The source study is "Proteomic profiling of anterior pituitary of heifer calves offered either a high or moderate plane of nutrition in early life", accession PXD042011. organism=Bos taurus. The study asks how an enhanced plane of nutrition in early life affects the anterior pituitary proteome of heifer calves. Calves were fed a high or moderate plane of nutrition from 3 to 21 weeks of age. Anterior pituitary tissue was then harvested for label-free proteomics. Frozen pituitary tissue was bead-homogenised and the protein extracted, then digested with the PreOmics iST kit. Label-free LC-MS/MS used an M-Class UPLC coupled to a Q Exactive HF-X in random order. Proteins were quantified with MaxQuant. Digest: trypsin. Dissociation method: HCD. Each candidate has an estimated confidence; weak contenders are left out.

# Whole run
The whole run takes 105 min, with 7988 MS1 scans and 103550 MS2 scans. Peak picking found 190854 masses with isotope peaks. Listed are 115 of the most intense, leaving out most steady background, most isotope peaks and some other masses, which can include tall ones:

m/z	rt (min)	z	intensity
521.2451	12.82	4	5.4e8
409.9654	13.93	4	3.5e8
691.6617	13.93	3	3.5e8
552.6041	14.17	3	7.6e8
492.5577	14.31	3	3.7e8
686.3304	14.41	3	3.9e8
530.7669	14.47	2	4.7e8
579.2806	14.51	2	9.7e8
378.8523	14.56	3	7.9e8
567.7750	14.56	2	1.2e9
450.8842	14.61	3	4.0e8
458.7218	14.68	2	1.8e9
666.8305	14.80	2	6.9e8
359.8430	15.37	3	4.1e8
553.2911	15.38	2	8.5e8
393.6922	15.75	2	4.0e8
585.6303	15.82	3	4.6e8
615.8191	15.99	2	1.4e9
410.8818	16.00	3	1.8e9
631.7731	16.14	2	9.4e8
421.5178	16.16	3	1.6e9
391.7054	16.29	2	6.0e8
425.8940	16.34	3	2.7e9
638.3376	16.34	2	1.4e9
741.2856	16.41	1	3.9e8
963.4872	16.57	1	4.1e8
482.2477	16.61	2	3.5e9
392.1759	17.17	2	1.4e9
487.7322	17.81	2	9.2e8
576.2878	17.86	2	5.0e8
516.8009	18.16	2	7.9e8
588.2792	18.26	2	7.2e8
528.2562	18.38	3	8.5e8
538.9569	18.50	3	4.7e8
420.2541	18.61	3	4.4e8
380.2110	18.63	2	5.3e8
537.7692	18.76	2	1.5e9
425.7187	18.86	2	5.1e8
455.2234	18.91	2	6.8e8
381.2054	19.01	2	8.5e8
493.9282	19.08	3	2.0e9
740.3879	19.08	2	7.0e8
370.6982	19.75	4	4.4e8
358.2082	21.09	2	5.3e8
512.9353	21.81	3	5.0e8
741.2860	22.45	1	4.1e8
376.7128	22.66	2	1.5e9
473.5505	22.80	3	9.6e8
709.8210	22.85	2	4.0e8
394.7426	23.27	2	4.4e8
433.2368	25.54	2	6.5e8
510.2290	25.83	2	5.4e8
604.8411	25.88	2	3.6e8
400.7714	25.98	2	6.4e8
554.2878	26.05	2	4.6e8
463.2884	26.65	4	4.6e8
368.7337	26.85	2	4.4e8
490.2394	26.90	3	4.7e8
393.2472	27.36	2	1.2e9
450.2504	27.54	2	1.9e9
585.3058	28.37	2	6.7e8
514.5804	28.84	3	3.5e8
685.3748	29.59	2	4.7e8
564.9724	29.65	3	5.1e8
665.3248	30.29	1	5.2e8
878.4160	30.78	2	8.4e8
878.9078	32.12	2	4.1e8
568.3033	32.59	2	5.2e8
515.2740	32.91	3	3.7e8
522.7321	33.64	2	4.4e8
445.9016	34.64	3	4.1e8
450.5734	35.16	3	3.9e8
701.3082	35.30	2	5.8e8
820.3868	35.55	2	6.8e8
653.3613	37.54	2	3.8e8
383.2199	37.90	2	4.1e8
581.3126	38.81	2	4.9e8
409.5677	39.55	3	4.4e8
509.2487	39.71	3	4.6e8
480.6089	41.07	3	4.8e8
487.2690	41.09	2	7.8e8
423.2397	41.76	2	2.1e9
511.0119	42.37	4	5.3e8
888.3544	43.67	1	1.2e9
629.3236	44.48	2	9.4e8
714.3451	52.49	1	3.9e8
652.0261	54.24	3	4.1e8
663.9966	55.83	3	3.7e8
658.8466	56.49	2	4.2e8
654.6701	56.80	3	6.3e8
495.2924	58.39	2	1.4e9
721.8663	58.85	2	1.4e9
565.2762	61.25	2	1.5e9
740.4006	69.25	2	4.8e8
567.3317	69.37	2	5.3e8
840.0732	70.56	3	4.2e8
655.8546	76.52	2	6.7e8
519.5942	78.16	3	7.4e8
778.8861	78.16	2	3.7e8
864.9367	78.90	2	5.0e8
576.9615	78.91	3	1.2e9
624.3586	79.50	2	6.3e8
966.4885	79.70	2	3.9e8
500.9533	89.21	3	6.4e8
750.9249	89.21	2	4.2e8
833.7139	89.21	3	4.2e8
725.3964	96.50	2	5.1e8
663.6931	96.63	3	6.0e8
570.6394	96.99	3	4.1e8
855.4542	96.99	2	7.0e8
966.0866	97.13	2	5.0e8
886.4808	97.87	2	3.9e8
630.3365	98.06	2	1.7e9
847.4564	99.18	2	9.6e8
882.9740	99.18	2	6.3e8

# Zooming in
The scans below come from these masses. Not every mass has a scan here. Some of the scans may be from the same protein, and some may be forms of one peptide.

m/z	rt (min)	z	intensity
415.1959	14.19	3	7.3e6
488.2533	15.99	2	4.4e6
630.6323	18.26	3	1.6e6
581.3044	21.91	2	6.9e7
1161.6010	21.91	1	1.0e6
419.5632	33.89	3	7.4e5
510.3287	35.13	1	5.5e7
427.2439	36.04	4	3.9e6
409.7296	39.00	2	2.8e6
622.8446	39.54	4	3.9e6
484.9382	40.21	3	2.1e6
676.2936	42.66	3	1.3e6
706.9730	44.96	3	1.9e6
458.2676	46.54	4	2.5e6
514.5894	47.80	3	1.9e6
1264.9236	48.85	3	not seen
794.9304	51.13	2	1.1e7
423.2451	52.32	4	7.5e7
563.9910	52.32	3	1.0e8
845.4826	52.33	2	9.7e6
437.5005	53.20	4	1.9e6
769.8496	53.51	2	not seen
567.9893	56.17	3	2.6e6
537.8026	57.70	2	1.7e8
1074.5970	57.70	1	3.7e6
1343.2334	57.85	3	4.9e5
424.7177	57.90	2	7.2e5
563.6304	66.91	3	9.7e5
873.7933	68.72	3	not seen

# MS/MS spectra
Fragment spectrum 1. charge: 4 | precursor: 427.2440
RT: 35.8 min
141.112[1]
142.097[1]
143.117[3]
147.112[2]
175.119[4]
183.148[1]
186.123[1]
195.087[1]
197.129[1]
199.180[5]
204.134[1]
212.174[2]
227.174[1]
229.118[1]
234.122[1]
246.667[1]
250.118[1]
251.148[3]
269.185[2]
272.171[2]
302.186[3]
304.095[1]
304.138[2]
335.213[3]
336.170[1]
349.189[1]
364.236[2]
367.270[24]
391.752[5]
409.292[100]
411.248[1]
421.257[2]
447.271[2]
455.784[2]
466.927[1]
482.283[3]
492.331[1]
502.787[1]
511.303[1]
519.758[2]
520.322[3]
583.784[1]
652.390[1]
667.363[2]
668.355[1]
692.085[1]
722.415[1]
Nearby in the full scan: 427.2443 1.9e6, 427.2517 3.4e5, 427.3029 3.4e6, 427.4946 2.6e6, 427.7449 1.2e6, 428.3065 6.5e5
Best match: LLHGVM[Oxidation]EQLGIARPR [0.99]
Protein: Neuroendocrine protein 7B2 (SCG5, Q2HJG0)
Peaks accounted for: 175.119 y1; 272.171 y2; 335.213 y6^2; 391.752 y7^2; 455.784 y8^2; 227.174 b2; 364.236 b3; 421.257 b4; 520.322 b5; 667.363 b6; 411.248 y3-NH3; 482.283 y4-NH3; 652.390 y6-NH3; 447.271 y8-NH3^2; 511.303 y9-H2O^2; 199.180 a2; 492.331 a5

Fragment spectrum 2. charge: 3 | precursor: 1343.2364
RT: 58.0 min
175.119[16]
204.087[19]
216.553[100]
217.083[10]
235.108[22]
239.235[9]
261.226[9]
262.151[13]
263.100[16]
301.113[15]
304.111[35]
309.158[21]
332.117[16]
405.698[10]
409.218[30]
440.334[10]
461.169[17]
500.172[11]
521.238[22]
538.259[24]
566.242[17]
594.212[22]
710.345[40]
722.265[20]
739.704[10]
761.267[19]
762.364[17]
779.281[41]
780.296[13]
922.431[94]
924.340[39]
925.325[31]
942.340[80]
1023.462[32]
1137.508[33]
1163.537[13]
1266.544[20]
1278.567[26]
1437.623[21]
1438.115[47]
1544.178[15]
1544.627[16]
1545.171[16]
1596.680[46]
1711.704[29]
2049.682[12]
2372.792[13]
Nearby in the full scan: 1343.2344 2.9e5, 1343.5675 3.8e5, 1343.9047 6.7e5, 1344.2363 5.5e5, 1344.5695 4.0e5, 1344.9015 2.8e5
Best match: DFSEDQGYPDPPNPC[Carbamidomethyl]PVGKTDDGC[Carbamidomethyl]LENTPDTAEFSR [0.90]
Protein: Neuroendocrine protein 7B2 (SCG5, Q2HJG0)
Peaks accounted for: 175.119 y1; 262.151 y2; 409.218 y3; 538.259 y4; 710.345 y6; 922.431 y8; 1023.462 y9; 1137.508 y10; 1266.544 y11; 1596.680 y14; 1711.704 y15; 1437.623 y26^2; 263.100 b2; 594.212 b5; 722.265 b6; 779.281 b7; 942.340 b8; 521.238 y4-NH3; 332.117 b3-H2O; 461.169 b4-H2O; 761.267 b7-H2O; 924.340 b8-H2O; 925.325 b8-NH3; 1544.627 b28-H2O^2; 235.108 a2; 301.113 int. DQG; 1438.115 y26^2+i

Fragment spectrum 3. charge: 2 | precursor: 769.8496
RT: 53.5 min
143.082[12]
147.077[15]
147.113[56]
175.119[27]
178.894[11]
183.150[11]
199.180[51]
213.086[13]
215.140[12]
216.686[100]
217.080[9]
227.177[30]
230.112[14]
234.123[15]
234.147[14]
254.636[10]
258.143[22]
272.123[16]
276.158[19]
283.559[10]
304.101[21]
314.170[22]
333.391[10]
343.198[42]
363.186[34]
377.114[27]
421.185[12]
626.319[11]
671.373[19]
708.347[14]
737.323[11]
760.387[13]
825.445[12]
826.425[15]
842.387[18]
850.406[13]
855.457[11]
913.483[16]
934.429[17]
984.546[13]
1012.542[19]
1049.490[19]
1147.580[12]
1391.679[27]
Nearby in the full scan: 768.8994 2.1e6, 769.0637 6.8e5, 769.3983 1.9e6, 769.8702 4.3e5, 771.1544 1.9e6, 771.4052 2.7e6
Best match: C[Carbamidomethyl]SEIAQLTEGMSGR [0.75]; or other [0.25]
Protein: ATPase family AAA domain-containing protein 3 (ATAD3, A7YWC4), if the peptide is right
Peaks accounted for: 175.119 y1; 737.323 y7; 850.406 y8; 377.114 b3

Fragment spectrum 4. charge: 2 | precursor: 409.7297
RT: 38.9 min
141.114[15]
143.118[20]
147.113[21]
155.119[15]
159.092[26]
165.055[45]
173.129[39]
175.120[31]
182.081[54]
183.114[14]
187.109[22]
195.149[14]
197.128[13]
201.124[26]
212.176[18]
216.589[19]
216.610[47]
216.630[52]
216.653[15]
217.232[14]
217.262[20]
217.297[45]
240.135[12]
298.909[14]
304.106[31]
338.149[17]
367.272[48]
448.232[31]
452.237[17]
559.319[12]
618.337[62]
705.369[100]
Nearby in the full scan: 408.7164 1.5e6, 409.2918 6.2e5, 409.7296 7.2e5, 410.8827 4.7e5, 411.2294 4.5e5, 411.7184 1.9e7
Best match: LSGLWSR [0.85]; or other [0.15]
Protein: Torsin-1A-interacting protein 1 (TOR1AIP1, F1N4E5)
Peaks accounted for: 175.120 y1; 448.232 y3; 618.337 y5; 705.369 y6; 201.124 b2; 183.114 b2-H2O; 240.135 b3-H2O; 173.129 a2; 159.092 immonium W

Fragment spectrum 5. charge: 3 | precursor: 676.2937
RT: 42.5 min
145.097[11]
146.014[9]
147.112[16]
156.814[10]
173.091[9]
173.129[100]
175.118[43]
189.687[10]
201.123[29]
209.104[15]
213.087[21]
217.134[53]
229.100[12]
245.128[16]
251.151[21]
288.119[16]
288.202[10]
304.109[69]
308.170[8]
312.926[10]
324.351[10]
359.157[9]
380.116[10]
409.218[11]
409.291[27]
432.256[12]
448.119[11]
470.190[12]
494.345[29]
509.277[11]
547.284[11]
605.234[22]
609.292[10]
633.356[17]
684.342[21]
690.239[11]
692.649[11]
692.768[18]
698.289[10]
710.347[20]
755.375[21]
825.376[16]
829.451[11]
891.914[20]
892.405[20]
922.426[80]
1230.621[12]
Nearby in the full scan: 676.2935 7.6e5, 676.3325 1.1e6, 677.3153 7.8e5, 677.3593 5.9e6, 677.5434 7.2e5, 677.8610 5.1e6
Best match: TVDDGC[Carbamidomethyl]LENTPDTAEFSR [0.90]
Protein: a variant or close relative of Neuroendocrine protein 7B2 (SCG5, Q2HJG0)
Peaks accounted for: 175.118 y1; 409.218 y3; 609.292 y5; 710.347 y6; 825.376 y7; 922.426 y8; 201.123 b2; 245.128 y2-NH3; 470.190 b5-H2O; 173.129 a2; 288.119 int. DTA

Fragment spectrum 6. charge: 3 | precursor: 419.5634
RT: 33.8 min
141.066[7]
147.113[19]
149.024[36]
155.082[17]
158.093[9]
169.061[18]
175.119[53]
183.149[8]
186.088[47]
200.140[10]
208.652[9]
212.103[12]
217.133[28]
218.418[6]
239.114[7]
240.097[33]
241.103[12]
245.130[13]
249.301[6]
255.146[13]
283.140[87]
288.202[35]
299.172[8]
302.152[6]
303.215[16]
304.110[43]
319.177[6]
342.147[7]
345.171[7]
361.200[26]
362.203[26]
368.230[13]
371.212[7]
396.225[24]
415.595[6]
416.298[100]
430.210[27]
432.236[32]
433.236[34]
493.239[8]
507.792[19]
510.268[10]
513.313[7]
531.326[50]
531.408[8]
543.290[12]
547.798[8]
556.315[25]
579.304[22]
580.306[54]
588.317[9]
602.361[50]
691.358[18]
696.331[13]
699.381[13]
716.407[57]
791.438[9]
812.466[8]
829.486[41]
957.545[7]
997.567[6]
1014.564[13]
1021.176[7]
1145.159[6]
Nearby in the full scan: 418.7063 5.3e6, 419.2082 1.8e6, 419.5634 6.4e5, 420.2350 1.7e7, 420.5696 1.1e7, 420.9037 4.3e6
Best match: no reliable match
Seems to contain ions of: FPGQLNADLRK, 3+, precursor 420.24. Ions: 147.113 y1; 245.130 b2; 302.152 b3; 303.215 y2; 416.298 y3; 430.210 b4; 531.326 y4; 543.290 b5; 602.361 y5; 716.407 y6; 829.486 y7; 957.545 y8; 1014.564 y9

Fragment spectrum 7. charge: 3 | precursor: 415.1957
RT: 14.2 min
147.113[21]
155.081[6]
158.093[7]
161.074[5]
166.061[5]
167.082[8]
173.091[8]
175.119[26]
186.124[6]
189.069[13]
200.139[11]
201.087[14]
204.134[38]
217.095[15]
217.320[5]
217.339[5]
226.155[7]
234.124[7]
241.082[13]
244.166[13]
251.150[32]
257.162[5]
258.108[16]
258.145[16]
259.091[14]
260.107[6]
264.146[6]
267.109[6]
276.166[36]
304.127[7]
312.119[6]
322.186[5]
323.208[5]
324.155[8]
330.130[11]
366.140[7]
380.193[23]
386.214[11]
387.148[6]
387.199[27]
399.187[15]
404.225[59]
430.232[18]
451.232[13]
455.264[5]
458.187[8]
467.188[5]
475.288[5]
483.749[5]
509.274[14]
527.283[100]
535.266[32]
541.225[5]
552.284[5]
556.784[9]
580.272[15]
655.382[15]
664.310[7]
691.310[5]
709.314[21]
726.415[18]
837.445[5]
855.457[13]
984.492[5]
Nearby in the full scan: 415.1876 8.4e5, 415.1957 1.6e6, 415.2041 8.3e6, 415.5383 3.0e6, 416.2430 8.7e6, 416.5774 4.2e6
Best match: LHEAEEMQTR [0.99]
Protein: Torsin-1A-interacting protein 1 (TOR1AIP1, F1N4E5)
Peaks accounted for: 175.119 y1; 276.166 y2; 404.225 y3; 535.266 y4; 664.310 y5; 251.150 b2; 380.193 b3; 451.232 b4; 580.272 b5; 709.314 b6; 158.093 y1-NH3; 386.214 y3-H2O; 387.199 y3-NH3; 691.310 b6-H2O; 312.119 int. EAE-H2O; 330.130 int. EAE; 467.188 int. HEAE
Probably mixed in: MGAEEAKPPEGK, 3+, precursor 415.20. Ions: 147.113 y1; 189.069 b2; 204.134 y2; 260.107 b3; 430.232 y4; 527.283 y5; 655.382 y6; 726.415 y7; 855.457 y8

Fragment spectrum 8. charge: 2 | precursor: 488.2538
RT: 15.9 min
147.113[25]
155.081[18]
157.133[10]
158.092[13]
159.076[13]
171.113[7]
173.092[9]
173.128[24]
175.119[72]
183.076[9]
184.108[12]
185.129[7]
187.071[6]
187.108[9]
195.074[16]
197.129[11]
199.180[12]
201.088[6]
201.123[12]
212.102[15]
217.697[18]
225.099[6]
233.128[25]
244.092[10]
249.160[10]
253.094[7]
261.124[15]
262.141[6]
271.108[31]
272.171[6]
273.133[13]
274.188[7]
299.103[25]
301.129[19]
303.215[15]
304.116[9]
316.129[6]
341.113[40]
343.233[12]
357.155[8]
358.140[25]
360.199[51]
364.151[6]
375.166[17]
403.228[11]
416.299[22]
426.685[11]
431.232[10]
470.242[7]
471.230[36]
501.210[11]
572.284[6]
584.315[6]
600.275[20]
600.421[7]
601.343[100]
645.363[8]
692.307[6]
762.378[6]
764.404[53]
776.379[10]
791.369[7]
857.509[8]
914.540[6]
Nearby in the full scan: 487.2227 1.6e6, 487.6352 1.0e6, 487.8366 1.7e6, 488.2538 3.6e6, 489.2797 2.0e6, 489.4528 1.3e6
Best match: NPYLQGQR [0.98]
Protein: Neuroendocrine protein 7B2 (SCG5, Q2HJG0)
Peaks accounted for: 175.119 y1; 360.199 y3; 601.343 y5; 764.404 y6; 431.232 y7^2; 212.102 b2; 375.166 b3; 158.092 y1-NH3; 584.315 y5-NH3; 195.074 b2-NH3; 357.155 b3-H2O; 358.140 b3-NH3; 470.242 b4-H2O; 184.108 a2; 233.128 int. PY-CO; 261.124 int. PY

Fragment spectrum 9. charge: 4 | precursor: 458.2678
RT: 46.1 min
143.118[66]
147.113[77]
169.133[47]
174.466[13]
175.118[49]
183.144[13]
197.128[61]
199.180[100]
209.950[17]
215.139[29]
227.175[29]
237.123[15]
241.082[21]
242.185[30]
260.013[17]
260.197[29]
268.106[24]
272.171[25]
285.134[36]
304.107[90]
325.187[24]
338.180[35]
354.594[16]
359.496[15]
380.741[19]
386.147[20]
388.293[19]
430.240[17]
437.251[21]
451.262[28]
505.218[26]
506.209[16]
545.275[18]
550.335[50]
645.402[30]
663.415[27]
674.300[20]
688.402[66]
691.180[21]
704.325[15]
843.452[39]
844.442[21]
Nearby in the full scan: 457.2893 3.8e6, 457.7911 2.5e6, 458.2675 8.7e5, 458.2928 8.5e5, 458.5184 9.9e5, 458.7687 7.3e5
Best match: ISHLVLPVQPENDLKK [0.98]
Protein: Torsin-1A-interacting protein 1 (TOR1AIP1, F1N4E5)
Peaks accounted for: 147.113 y1; 388.293 y3; 843.452 y7; 338.180 b3; 451.262 b4; 550.335 b5; 663.415 b6; 380.741 b7^2; 645.402 b6-H2O; 325.187 int. PVQ; 437.251 int. SHLV

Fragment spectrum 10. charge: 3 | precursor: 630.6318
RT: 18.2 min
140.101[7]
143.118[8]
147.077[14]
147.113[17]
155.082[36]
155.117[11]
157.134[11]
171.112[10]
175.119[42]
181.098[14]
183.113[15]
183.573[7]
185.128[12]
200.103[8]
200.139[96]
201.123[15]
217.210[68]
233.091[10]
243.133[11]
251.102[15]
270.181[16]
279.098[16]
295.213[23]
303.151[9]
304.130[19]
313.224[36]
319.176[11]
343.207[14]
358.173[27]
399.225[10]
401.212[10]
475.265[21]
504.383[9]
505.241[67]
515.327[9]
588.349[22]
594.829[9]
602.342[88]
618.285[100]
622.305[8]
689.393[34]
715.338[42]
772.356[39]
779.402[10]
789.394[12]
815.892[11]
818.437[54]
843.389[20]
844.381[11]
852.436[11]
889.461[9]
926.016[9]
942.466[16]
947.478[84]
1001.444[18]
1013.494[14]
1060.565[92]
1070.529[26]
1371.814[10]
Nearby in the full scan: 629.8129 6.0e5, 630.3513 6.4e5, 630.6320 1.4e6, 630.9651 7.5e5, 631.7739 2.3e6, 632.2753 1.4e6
Best match: no reliable match
Seems to contain ions of: AKIEETITQAR, 2+, precursor 630.35. Ions: 175.119 y1; 200.139 b2; 313.224 b3; 475.265 y4; 588.349 y5; 689.393 y6; 818.437 y7; 947.478 y8; 1060.565 y9

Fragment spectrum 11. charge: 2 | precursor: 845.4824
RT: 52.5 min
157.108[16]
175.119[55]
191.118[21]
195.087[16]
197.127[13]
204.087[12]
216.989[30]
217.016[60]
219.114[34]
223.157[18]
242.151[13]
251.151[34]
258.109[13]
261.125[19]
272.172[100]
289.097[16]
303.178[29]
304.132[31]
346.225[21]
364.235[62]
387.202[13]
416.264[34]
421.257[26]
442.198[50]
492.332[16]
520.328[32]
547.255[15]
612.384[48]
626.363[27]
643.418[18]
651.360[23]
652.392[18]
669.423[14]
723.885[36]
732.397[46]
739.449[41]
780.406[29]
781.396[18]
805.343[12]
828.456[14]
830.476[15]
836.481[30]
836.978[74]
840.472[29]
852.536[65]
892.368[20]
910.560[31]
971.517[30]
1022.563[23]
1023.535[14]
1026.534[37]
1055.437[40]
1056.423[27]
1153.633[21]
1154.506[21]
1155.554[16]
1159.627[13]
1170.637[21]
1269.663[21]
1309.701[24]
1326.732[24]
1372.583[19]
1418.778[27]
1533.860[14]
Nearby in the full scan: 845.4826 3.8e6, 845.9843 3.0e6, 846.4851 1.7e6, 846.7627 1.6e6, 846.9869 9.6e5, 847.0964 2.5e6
Relative to scan 1, the neutral mass is about 16.00 Da lighter. Recurring here: that scan's b3, b4, b5, y1 and y2. Shifted by that mass: scan 1's b6 to 651.360.
Best match: LLHGVMEQLGIARPR [0.99]
Protein: Neuroendocrine protein 7B2 (SCG5, Q2HJG0)
Peaks accounted for: 175.119 y1; 272.172 y2; 612.384 y5; 669.423 y6; 910.560 y8; 1170.637 y10; 1326.732 y12; 732.397 y13^2; 364.235 b3; 421.257 b4; 520.328 b5; 651.360 b6; 780.406 b7; 1418.778 b13; 157.108 y1-H2O; 652.392 y6-NH3; 1022.563 y9-NH3; 1153.633 y10-NH3; 626.363 y11-H2O^2; 1309.701 y12-NH3; 723.885 y13-NH3^2; 346.225 b3-H2O; 492.332 a5; 836.481 parent-H2O^2; 836.978 parent-NH3^2; 195.087 int. HG; 223.157 int. LH-CO; 242.151 int. QL; 251.151 int. LH; 258.109 int. EQ

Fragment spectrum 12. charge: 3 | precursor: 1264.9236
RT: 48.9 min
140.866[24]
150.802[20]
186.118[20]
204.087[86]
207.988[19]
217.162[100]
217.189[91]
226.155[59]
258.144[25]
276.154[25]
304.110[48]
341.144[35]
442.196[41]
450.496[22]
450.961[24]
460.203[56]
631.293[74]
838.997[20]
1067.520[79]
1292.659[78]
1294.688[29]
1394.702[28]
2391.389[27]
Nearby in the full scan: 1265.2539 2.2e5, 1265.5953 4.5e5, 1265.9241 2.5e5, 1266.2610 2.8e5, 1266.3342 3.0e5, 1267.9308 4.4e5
Best match: ETQTPVMAQPKEDEEEEDDVVTPKPPIEPEEEK [0.60]; or other [0.40]
Protein: Cytoplasmic dynein 1 intermediate chain 2 (DYNC1I2, Q0III3), if the peptide is right
Peaks accounted for: 276.154 y2; 631.293 y5; 1067.520 y9; 1292.659 y11; 460.203 b4; 258.144 y2-H2O; 341.144 b3-H2O; 442.196 b4-H2O; 226.155 int. PK

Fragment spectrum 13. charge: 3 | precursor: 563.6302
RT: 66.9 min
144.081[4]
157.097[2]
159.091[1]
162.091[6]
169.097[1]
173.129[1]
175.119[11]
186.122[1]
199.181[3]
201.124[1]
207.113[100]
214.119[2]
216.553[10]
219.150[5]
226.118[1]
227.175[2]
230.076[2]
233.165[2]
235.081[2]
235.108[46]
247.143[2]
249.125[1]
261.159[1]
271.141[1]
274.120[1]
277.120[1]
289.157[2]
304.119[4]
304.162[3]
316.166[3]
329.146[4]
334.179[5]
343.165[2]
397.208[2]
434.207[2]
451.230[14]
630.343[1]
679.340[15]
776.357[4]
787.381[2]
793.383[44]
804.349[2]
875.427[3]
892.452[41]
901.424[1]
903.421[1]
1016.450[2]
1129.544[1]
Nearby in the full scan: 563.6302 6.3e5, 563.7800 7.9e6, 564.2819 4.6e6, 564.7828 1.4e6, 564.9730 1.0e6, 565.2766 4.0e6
Best match: VSFLLLDNPTYHNR [0.90]
Protein: Intraflagellar transport protein 70A (IFT70A, A2VE45)
Peaks accounted for: 175.119 y1; 289.157 y2; 787.381 y6; 901.424 y7; 1016.450 y8; 1129.544 y9; 334.179 b3; 169.097 b2-H2O; 316.166 b3-H2O

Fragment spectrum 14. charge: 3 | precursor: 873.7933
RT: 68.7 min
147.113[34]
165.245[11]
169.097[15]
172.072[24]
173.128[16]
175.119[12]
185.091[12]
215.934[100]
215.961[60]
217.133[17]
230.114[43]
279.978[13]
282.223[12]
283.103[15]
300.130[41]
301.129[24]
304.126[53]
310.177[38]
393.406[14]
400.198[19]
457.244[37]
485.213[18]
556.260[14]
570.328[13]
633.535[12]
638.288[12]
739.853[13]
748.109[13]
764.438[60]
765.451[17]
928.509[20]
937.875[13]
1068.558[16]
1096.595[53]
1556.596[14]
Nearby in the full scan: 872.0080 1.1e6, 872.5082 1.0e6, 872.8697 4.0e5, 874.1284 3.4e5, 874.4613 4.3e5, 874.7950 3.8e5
Best match: NGQNAAVVHRFESLPAGSTLIFYK [0.90]
Protein: Torsin-1A-interacting protein 1 (TOR1AIP1, F1N4E5)
Peaks accounted for: 147.113 y1; 310.177 y2; 457.244 y3; 570.328 y4; 928.509 y8; 1096.595 y10; 172.072 b2; 300.130 b3; 485.213 b5; 283.103 b3-NH3; 638.288 b7-NH3

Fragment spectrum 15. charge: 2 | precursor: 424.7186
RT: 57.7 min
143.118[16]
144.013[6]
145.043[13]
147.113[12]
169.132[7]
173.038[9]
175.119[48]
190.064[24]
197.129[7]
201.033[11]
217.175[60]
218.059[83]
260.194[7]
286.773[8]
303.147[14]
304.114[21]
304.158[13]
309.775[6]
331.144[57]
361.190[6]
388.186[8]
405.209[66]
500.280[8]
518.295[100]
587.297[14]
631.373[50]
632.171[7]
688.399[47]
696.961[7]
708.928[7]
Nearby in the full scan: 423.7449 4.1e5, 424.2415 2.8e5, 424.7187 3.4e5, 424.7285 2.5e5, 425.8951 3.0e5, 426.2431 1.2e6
Best match: C[Carbamidomethyl]GLLTER [0.99]
Protein: Macrophage migration inhibitory factor (MIF, P80177)
Peaks accounted for: 175.119 y1; 304.158 y2; 405.209 y3; 518.295 y4; 631.373 y5; 688.399 y6; 218.059 b2; 331.144 b3; 388.186 y3-NH3; 500.280 y4-H2O; 190.064 a2; 303.147 a3

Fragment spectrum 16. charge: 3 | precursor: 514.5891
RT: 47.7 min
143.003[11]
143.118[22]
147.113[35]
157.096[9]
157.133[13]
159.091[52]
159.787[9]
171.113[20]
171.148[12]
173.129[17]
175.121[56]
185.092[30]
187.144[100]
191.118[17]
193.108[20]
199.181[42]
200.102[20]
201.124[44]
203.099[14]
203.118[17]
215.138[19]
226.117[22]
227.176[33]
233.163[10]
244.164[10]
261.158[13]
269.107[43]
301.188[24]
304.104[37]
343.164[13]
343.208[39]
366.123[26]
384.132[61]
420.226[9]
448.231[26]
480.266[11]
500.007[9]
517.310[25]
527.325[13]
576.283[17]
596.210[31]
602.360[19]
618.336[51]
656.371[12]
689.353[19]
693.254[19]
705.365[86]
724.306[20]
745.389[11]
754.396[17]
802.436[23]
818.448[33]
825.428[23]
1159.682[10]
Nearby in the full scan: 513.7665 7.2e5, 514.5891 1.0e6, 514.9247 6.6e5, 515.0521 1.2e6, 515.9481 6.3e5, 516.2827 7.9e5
Compared with scan 4, the neutral mass is about 723.30 Da heavier. Shared peaks include scan 4's y1, y3, y5 and y6.
Best match: HMDPDKLSGLWSR [0.99]
Protein: Torsin-1A-interacting protein 1 (TOR1AIP1, F1N4E5)
Peaks accounted for: 175.121 y1; 448.231 y3; 618.336 y5; 705.365 y6; 818.448 y7; 269.107 b2; 384.132 b3; 596.210 b5; 724.306 b6; 366.123 b3-H2O; 159.091 immonium W

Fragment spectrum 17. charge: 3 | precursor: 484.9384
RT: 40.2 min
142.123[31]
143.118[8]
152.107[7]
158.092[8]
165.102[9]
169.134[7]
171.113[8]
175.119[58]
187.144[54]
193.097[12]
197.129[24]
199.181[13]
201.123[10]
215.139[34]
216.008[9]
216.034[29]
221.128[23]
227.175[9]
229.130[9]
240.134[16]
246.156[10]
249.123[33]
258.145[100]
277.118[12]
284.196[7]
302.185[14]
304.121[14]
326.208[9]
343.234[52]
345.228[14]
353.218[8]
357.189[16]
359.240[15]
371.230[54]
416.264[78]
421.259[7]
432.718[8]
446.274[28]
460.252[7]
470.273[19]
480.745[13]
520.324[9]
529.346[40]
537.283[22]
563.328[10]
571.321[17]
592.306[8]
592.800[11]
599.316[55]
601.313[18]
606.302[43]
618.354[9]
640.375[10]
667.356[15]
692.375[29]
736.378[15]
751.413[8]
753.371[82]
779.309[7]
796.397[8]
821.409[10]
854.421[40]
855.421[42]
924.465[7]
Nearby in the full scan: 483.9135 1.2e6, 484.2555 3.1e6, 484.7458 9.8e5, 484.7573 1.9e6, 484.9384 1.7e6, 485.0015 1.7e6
Relative to scan 1, this peptide measures about 253.15 Da lighter. Recurring here: that scan's b2, b4, b5, b6 and y1.
Best match: LLHGVM[Oxidation]EQLGIAR [0.99]
Protein: Neuroendocrine protein 7B2 (SCG5, Q2HJG0)
Peaks accounted for: 175.119 y1; 246.156 y2; 359.240 y3; 416.264 y4; 529.346 y5; 227.175 b2; 421.259 b4; 520.324 b5; 667.356 b6; 796.397 b7; 924.465 b8; 158.092 y1-NH3; 229.130 y2-NH3; 640.375 y6-NH3; 199.181 a2; 284.196 int. LGI

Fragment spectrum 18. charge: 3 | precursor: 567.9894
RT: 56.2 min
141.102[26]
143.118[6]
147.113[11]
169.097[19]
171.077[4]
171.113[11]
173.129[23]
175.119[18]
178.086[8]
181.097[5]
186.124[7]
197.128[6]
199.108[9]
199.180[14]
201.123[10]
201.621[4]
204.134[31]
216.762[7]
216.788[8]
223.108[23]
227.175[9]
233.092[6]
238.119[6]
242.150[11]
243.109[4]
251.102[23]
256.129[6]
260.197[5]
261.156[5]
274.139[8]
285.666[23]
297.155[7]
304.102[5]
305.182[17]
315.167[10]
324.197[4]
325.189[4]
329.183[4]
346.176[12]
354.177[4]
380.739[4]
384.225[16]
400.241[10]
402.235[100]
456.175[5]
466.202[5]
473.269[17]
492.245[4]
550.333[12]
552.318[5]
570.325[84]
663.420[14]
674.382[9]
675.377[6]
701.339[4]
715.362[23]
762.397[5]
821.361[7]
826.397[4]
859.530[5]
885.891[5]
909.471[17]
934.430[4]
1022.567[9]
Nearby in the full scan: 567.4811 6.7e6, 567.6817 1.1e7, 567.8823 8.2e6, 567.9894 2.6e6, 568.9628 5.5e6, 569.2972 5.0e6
Compared with scan 9, this peptide measures about 128.10 Da lighter. Shared peaks include scan 9's b5, b6, b7^2 and y1. Shifted by that mass: that scan's y3 to 260.197 (y2 here), y7 to 715.362 (y6 here).
Best match: ISHLVLPVQPENDLK [0.99]
Protein: Torsin-1A-interacting protein 1 (TOR1AIP1, F1N4E5)
Peaks accounted for: 147.113 y1; 260.197 y2; 715.362 y6; 201.123 b2; 550.333 b5; 663.420 b6; 380.739 b7^2; 859.530 b8; 826.397 y7-NH3; 674.382 y12-NH3^2; 173.129 a2

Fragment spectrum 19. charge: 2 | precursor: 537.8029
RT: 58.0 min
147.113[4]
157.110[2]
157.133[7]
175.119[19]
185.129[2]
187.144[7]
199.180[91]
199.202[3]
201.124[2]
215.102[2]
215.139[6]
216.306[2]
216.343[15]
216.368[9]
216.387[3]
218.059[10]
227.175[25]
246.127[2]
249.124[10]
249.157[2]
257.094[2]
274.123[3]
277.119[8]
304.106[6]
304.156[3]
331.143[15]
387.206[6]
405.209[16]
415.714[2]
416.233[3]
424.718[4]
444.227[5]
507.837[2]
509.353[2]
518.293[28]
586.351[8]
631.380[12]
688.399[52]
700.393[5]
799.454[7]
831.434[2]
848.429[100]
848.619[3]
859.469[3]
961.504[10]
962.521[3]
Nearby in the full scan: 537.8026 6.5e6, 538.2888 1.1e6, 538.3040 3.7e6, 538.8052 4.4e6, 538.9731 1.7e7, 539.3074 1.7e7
Against scan 15, the neutral mass is about 226.17 Da heavier. The peaks in common include scan 15's y1, y3, y4, y5 and y6. Moved by the same mass: that scan's b2 to 444.227 (b4 here).
Best match: LLC[Carbamidomethyl]GLLTER [0.99]
Protein: Macrophage migration inhibitory factor (MIF, P80177)
Peaks accounted for: 175.119 y1; 405.209 y3; 518.293 y4; 631.380 y5; 688.399 y6; 848.429 y7; 424.718 y7^2; 961.504 y8; 227.175 b2; 387.206 b3; 444.227 b4; 157.110 y1-H2O; 415.714 y7-H2O^2; 199.180 a2; 416.233 a4; 187.144 int. LT-CO; 215.139 int. LT; 218.059 int. C[Carbamidomethyl]G; 246.127 int. LC[Carbamidomethyl]-CO; 274.123 int. LC[Carbamidomethyl]; 331.143 int. LC[Carbamidomethyl]G

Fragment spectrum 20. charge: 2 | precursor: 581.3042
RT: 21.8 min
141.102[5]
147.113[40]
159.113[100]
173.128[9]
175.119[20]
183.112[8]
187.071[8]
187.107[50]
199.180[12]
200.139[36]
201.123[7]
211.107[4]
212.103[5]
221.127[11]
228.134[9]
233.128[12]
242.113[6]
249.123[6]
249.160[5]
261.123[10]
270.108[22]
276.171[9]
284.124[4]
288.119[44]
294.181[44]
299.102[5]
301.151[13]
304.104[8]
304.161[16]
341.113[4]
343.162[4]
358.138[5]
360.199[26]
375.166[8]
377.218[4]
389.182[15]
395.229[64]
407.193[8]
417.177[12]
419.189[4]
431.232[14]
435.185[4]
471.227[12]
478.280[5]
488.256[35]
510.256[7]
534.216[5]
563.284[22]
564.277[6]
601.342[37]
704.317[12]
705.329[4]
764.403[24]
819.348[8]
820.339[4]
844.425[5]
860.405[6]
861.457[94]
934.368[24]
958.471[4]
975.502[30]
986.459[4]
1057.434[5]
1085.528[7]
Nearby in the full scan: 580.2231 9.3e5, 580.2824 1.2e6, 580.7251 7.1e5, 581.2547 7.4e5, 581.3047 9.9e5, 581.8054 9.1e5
Relative to scan 8, the neutral mass is about 186.10 Da heavier. Recurring here: that scan's y1, y3, y5, y6 and y7^2.
Best match: SVNPYLQGQR [0.99]
Protein: Neuroendocrine protein 7B2 (SCG5, Q2HJG0)
Peaks accounted for: 175.119 y1; 360.199 y3; 488.256 y4; 601.342 y5; 764.403 y6; 861.457 y7; 431.232 y7^2; 975.502 y8; 187.107 b2; 301.151 b3; 471.227 y4-NH3; 844.425 y7-NH3; 958.471 y8-NH3; 284.124 b3-NH3; 159.113 a2; 212.103 int. NP; 233.128 int. PY-CO; 261.123 int. PY; 375.166 int. NPY

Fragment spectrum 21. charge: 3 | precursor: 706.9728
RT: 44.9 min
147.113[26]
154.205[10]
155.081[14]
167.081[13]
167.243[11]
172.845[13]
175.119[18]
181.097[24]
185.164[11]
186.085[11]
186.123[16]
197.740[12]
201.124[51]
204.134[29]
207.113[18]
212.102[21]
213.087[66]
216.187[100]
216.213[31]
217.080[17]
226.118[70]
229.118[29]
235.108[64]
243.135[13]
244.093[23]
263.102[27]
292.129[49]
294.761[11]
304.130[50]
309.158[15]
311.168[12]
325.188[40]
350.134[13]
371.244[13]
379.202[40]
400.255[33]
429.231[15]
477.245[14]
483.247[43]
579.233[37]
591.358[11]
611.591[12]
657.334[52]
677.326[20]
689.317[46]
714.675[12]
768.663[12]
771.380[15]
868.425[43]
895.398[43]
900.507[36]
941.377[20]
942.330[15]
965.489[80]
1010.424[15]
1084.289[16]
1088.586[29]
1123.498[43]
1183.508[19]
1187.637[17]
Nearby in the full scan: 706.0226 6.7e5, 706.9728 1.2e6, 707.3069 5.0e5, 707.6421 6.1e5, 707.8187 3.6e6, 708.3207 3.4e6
Best match: DFSEDQGYPDPPNPC[Carbamidomethyl]PVGK [0.99]
Protein: Neuroendocrine protein 7B2 (SCG5, Q2HJG0)
Peaks accounted for: 147.113 y1; 204.134 y2; 400.255 y4; 657.334 y6; 771.380 y7; 868.425 y8; 965.489 y9; 483.247 y9^2; 263.102 b2; 350.134 b3; 186.123 y2-H2O; 235.108 a2; 309.158 int. PPN

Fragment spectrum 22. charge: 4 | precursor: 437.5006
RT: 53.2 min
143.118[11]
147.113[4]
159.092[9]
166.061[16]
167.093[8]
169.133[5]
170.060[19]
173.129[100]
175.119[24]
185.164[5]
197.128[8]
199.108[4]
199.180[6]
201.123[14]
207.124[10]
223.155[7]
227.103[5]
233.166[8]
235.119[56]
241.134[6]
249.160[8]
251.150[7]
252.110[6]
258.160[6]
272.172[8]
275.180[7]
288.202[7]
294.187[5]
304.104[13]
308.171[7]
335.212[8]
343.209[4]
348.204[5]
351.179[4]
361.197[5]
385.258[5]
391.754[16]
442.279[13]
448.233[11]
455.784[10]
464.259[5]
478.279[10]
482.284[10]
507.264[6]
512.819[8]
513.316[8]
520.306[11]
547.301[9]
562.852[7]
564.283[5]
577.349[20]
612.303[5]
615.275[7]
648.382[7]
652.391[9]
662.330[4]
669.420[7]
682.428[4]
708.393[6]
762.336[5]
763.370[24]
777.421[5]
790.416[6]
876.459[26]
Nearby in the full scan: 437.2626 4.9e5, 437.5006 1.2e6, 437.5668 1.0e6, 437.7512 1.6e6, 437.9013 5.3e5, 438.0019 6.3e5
Compared with scan 11, the neutral mass is about 57.02 Da heavier. Shared peaks include scan 11's y1, y2 and y6. Shifted by that mass: scan 11's b4 to 478.279, b5 to 577.349, b6 to 708.393.
Best match: [Carbamidomethyl]-LLHGVMEQLGIARPR [0.50]; or LLH[Carbamidomethyl]GVMEQLGIARPR [0.20]; or other [0.30]
Same sequence; the site is what is uncertain.
Protein: Neuroendocrine protein 7B2 (SCG5, Q2HJG0), if the peptide is right
Peaks accounted for, taking the likeliest candidate: 175.119 y1; 272.172 y2; 669.420 y6; 335.212 y6^2; 391.754 y7^2; 455.784 y8^2; 520.306 y9^2; 478.279 b4; 577.349 b5; 708.393 b6; 482.284 y4-NH3; 652.391 y6-NH3; 143.118 a1; 308.171 int. LHG

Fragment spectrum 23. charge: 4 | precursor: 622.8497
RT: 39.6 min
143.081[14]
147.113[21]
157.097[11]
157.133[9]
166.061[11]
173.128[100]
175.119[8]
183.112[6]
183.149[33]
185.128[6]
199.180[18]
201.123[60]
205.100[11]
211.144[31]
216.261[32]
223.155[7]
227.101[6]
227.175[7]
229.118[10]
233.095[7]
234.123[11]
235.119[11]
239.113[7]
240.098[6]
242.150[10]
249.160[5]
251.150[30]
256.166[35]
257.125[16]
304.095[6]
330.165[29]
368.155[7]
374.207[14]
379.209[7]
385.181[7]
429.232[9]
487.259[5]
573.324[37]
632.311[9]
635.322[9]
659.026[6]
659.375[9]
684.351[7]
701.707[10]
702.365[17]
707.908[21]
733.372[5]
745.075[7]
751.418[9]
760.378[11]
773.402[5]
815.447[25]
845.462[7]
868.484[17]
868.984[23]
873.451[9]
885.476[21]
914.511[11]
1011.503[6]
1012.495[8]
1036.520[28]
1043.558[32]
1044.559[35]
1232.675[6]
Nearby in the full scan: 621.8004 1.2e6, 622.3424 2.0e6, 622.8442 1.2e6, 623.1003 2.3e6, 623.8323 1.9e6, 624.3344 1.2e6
Best match: AALLQQQPHSPPPPLRPSPVTTR [0.90]
Protein: Torsin-1A-interacting protein 1 (TOR1AIP1, F1N4E5)
Peaks accounted for: 175.119 y1; 573.324 y5; 379.209 y7^2; 659.375 y12^2; 707.908 y13^2; 751.418 y14^2; 868.484 y16^2; 745.075 y20^3; 143.081 b2; 256.166 b3; 868.984 y16^2+i
Probably mixed in: TVEVLEPEVTK, 2+, precursor 622.34. Ions: 147.113 y1; 201.123 b2; 330.165 b3; 429.232 b4; 702.365 y6; 815.447 y7; 914.511 y8; 1043.558 y9

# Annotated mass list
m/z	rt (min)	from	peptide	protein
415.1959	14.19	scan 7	LHEAEEMQTR	TOR1AIP1
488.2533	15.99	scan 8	NPYLQGQR	SCG5
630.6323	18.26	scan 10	no label	-
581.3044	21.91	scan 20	SVNPYLQGQR	SCG5
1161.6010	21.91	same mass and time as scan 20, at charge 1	SVNPYLQGQR	SCG5
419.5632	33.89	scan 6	no label	-
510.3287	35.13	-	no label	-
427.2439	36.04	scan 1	LLHGVM[Oxidation]EQLGIARPR	SCG5
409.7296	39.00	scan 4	LSGLWSR	TOR1AIP1
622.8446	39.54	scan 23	AALLQQQPHSPPPPLRPSPVTTR	TOR1AIP1
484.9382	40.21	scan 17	LLHGVM[Oxidation]EQLGIAR	SCG5
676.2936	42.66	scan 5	TVDDGC[Carbamidomethyl]LENTPDTAEFSR	a variant or close relative of SCG5
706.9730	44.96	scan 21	DFSEDQGYPDPPNPC[Carbamidomethyl]PVGK	SCG5
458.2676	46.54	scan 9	ISHLVLPVQPENDLKK	TOR1AIP1
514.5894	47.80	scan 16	HMDPDKLSGLWSR	TOR1AIP1
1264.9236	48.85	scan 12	ETQTPVMAQPKEDEEEEDDVVTPKPPIEPEEEK (uncertain)	DYNC1I2, if the peptide is right
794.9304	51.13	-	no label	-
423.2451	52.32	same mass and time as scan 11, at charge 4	LLHGVMEQLGIARPR	SCG5
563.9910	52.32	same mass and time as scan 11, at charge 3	LLHGVMEQLGIARPR	SCG5
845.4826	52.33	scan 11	LLHGVMEQLGIARPR	SCG5
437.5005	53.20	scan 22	[Carbamidomethyl]-LLHGVMEQLGIARPR (uncertain)	SCG5, if the peptide is right
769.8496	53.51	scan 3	C[Carbamidomethyl]SEIAQLTEGMSGR (uncertain)	ATAD3, if the peptide is right
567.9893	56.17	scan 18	ISHLVLPVQPENDLK	TOR1AIP1
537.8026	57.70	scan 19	LLC[Carbamidomethyl]GLLTER	MIF
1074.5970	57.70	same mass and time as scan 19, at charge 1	LLC[Carbamidomethyl]GLLTER	MIF
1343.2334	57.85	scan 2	DFSEDQGYPDPPNPC[Carbamidomethyl]PVGKTDDGC[Carbamidomethyl]LENTPDTAEFSR	SCG5
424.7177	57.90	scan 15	C[Carbamidomethyl]GLLTER	MIF
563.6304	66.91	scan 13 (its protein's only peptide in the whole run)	VSFLLLDNPTYHNR	IFT70A (rests on one peptide)
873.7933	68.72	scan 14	NGQNAAVVHRFESLPAGSTLIFYK	TOR1AIP1

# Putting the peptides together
- Scans 1, 2, 5, 8, 11, 17, 20 and 21: 7 peptides of Neuroendocrine protein 7B2 (SCG5, Q2HJG0) or of its close relatives. Scan 22 may belong here too.
- Scans 4, 7, 9, 14, 16, 18 and 23: 7 peptides of Torsin-1A-interacting protein 1 (TOR1AIP1, F1N4E5). These scans cover residues 117-126, 128-150, 488-511 and 568-596 of its 600 residues.
- Scans 15 and 19: 2 peptides of Macrophage migration inhibitory factor (MIF, P80177). These scans cover residues 79-87 of its 115 residues.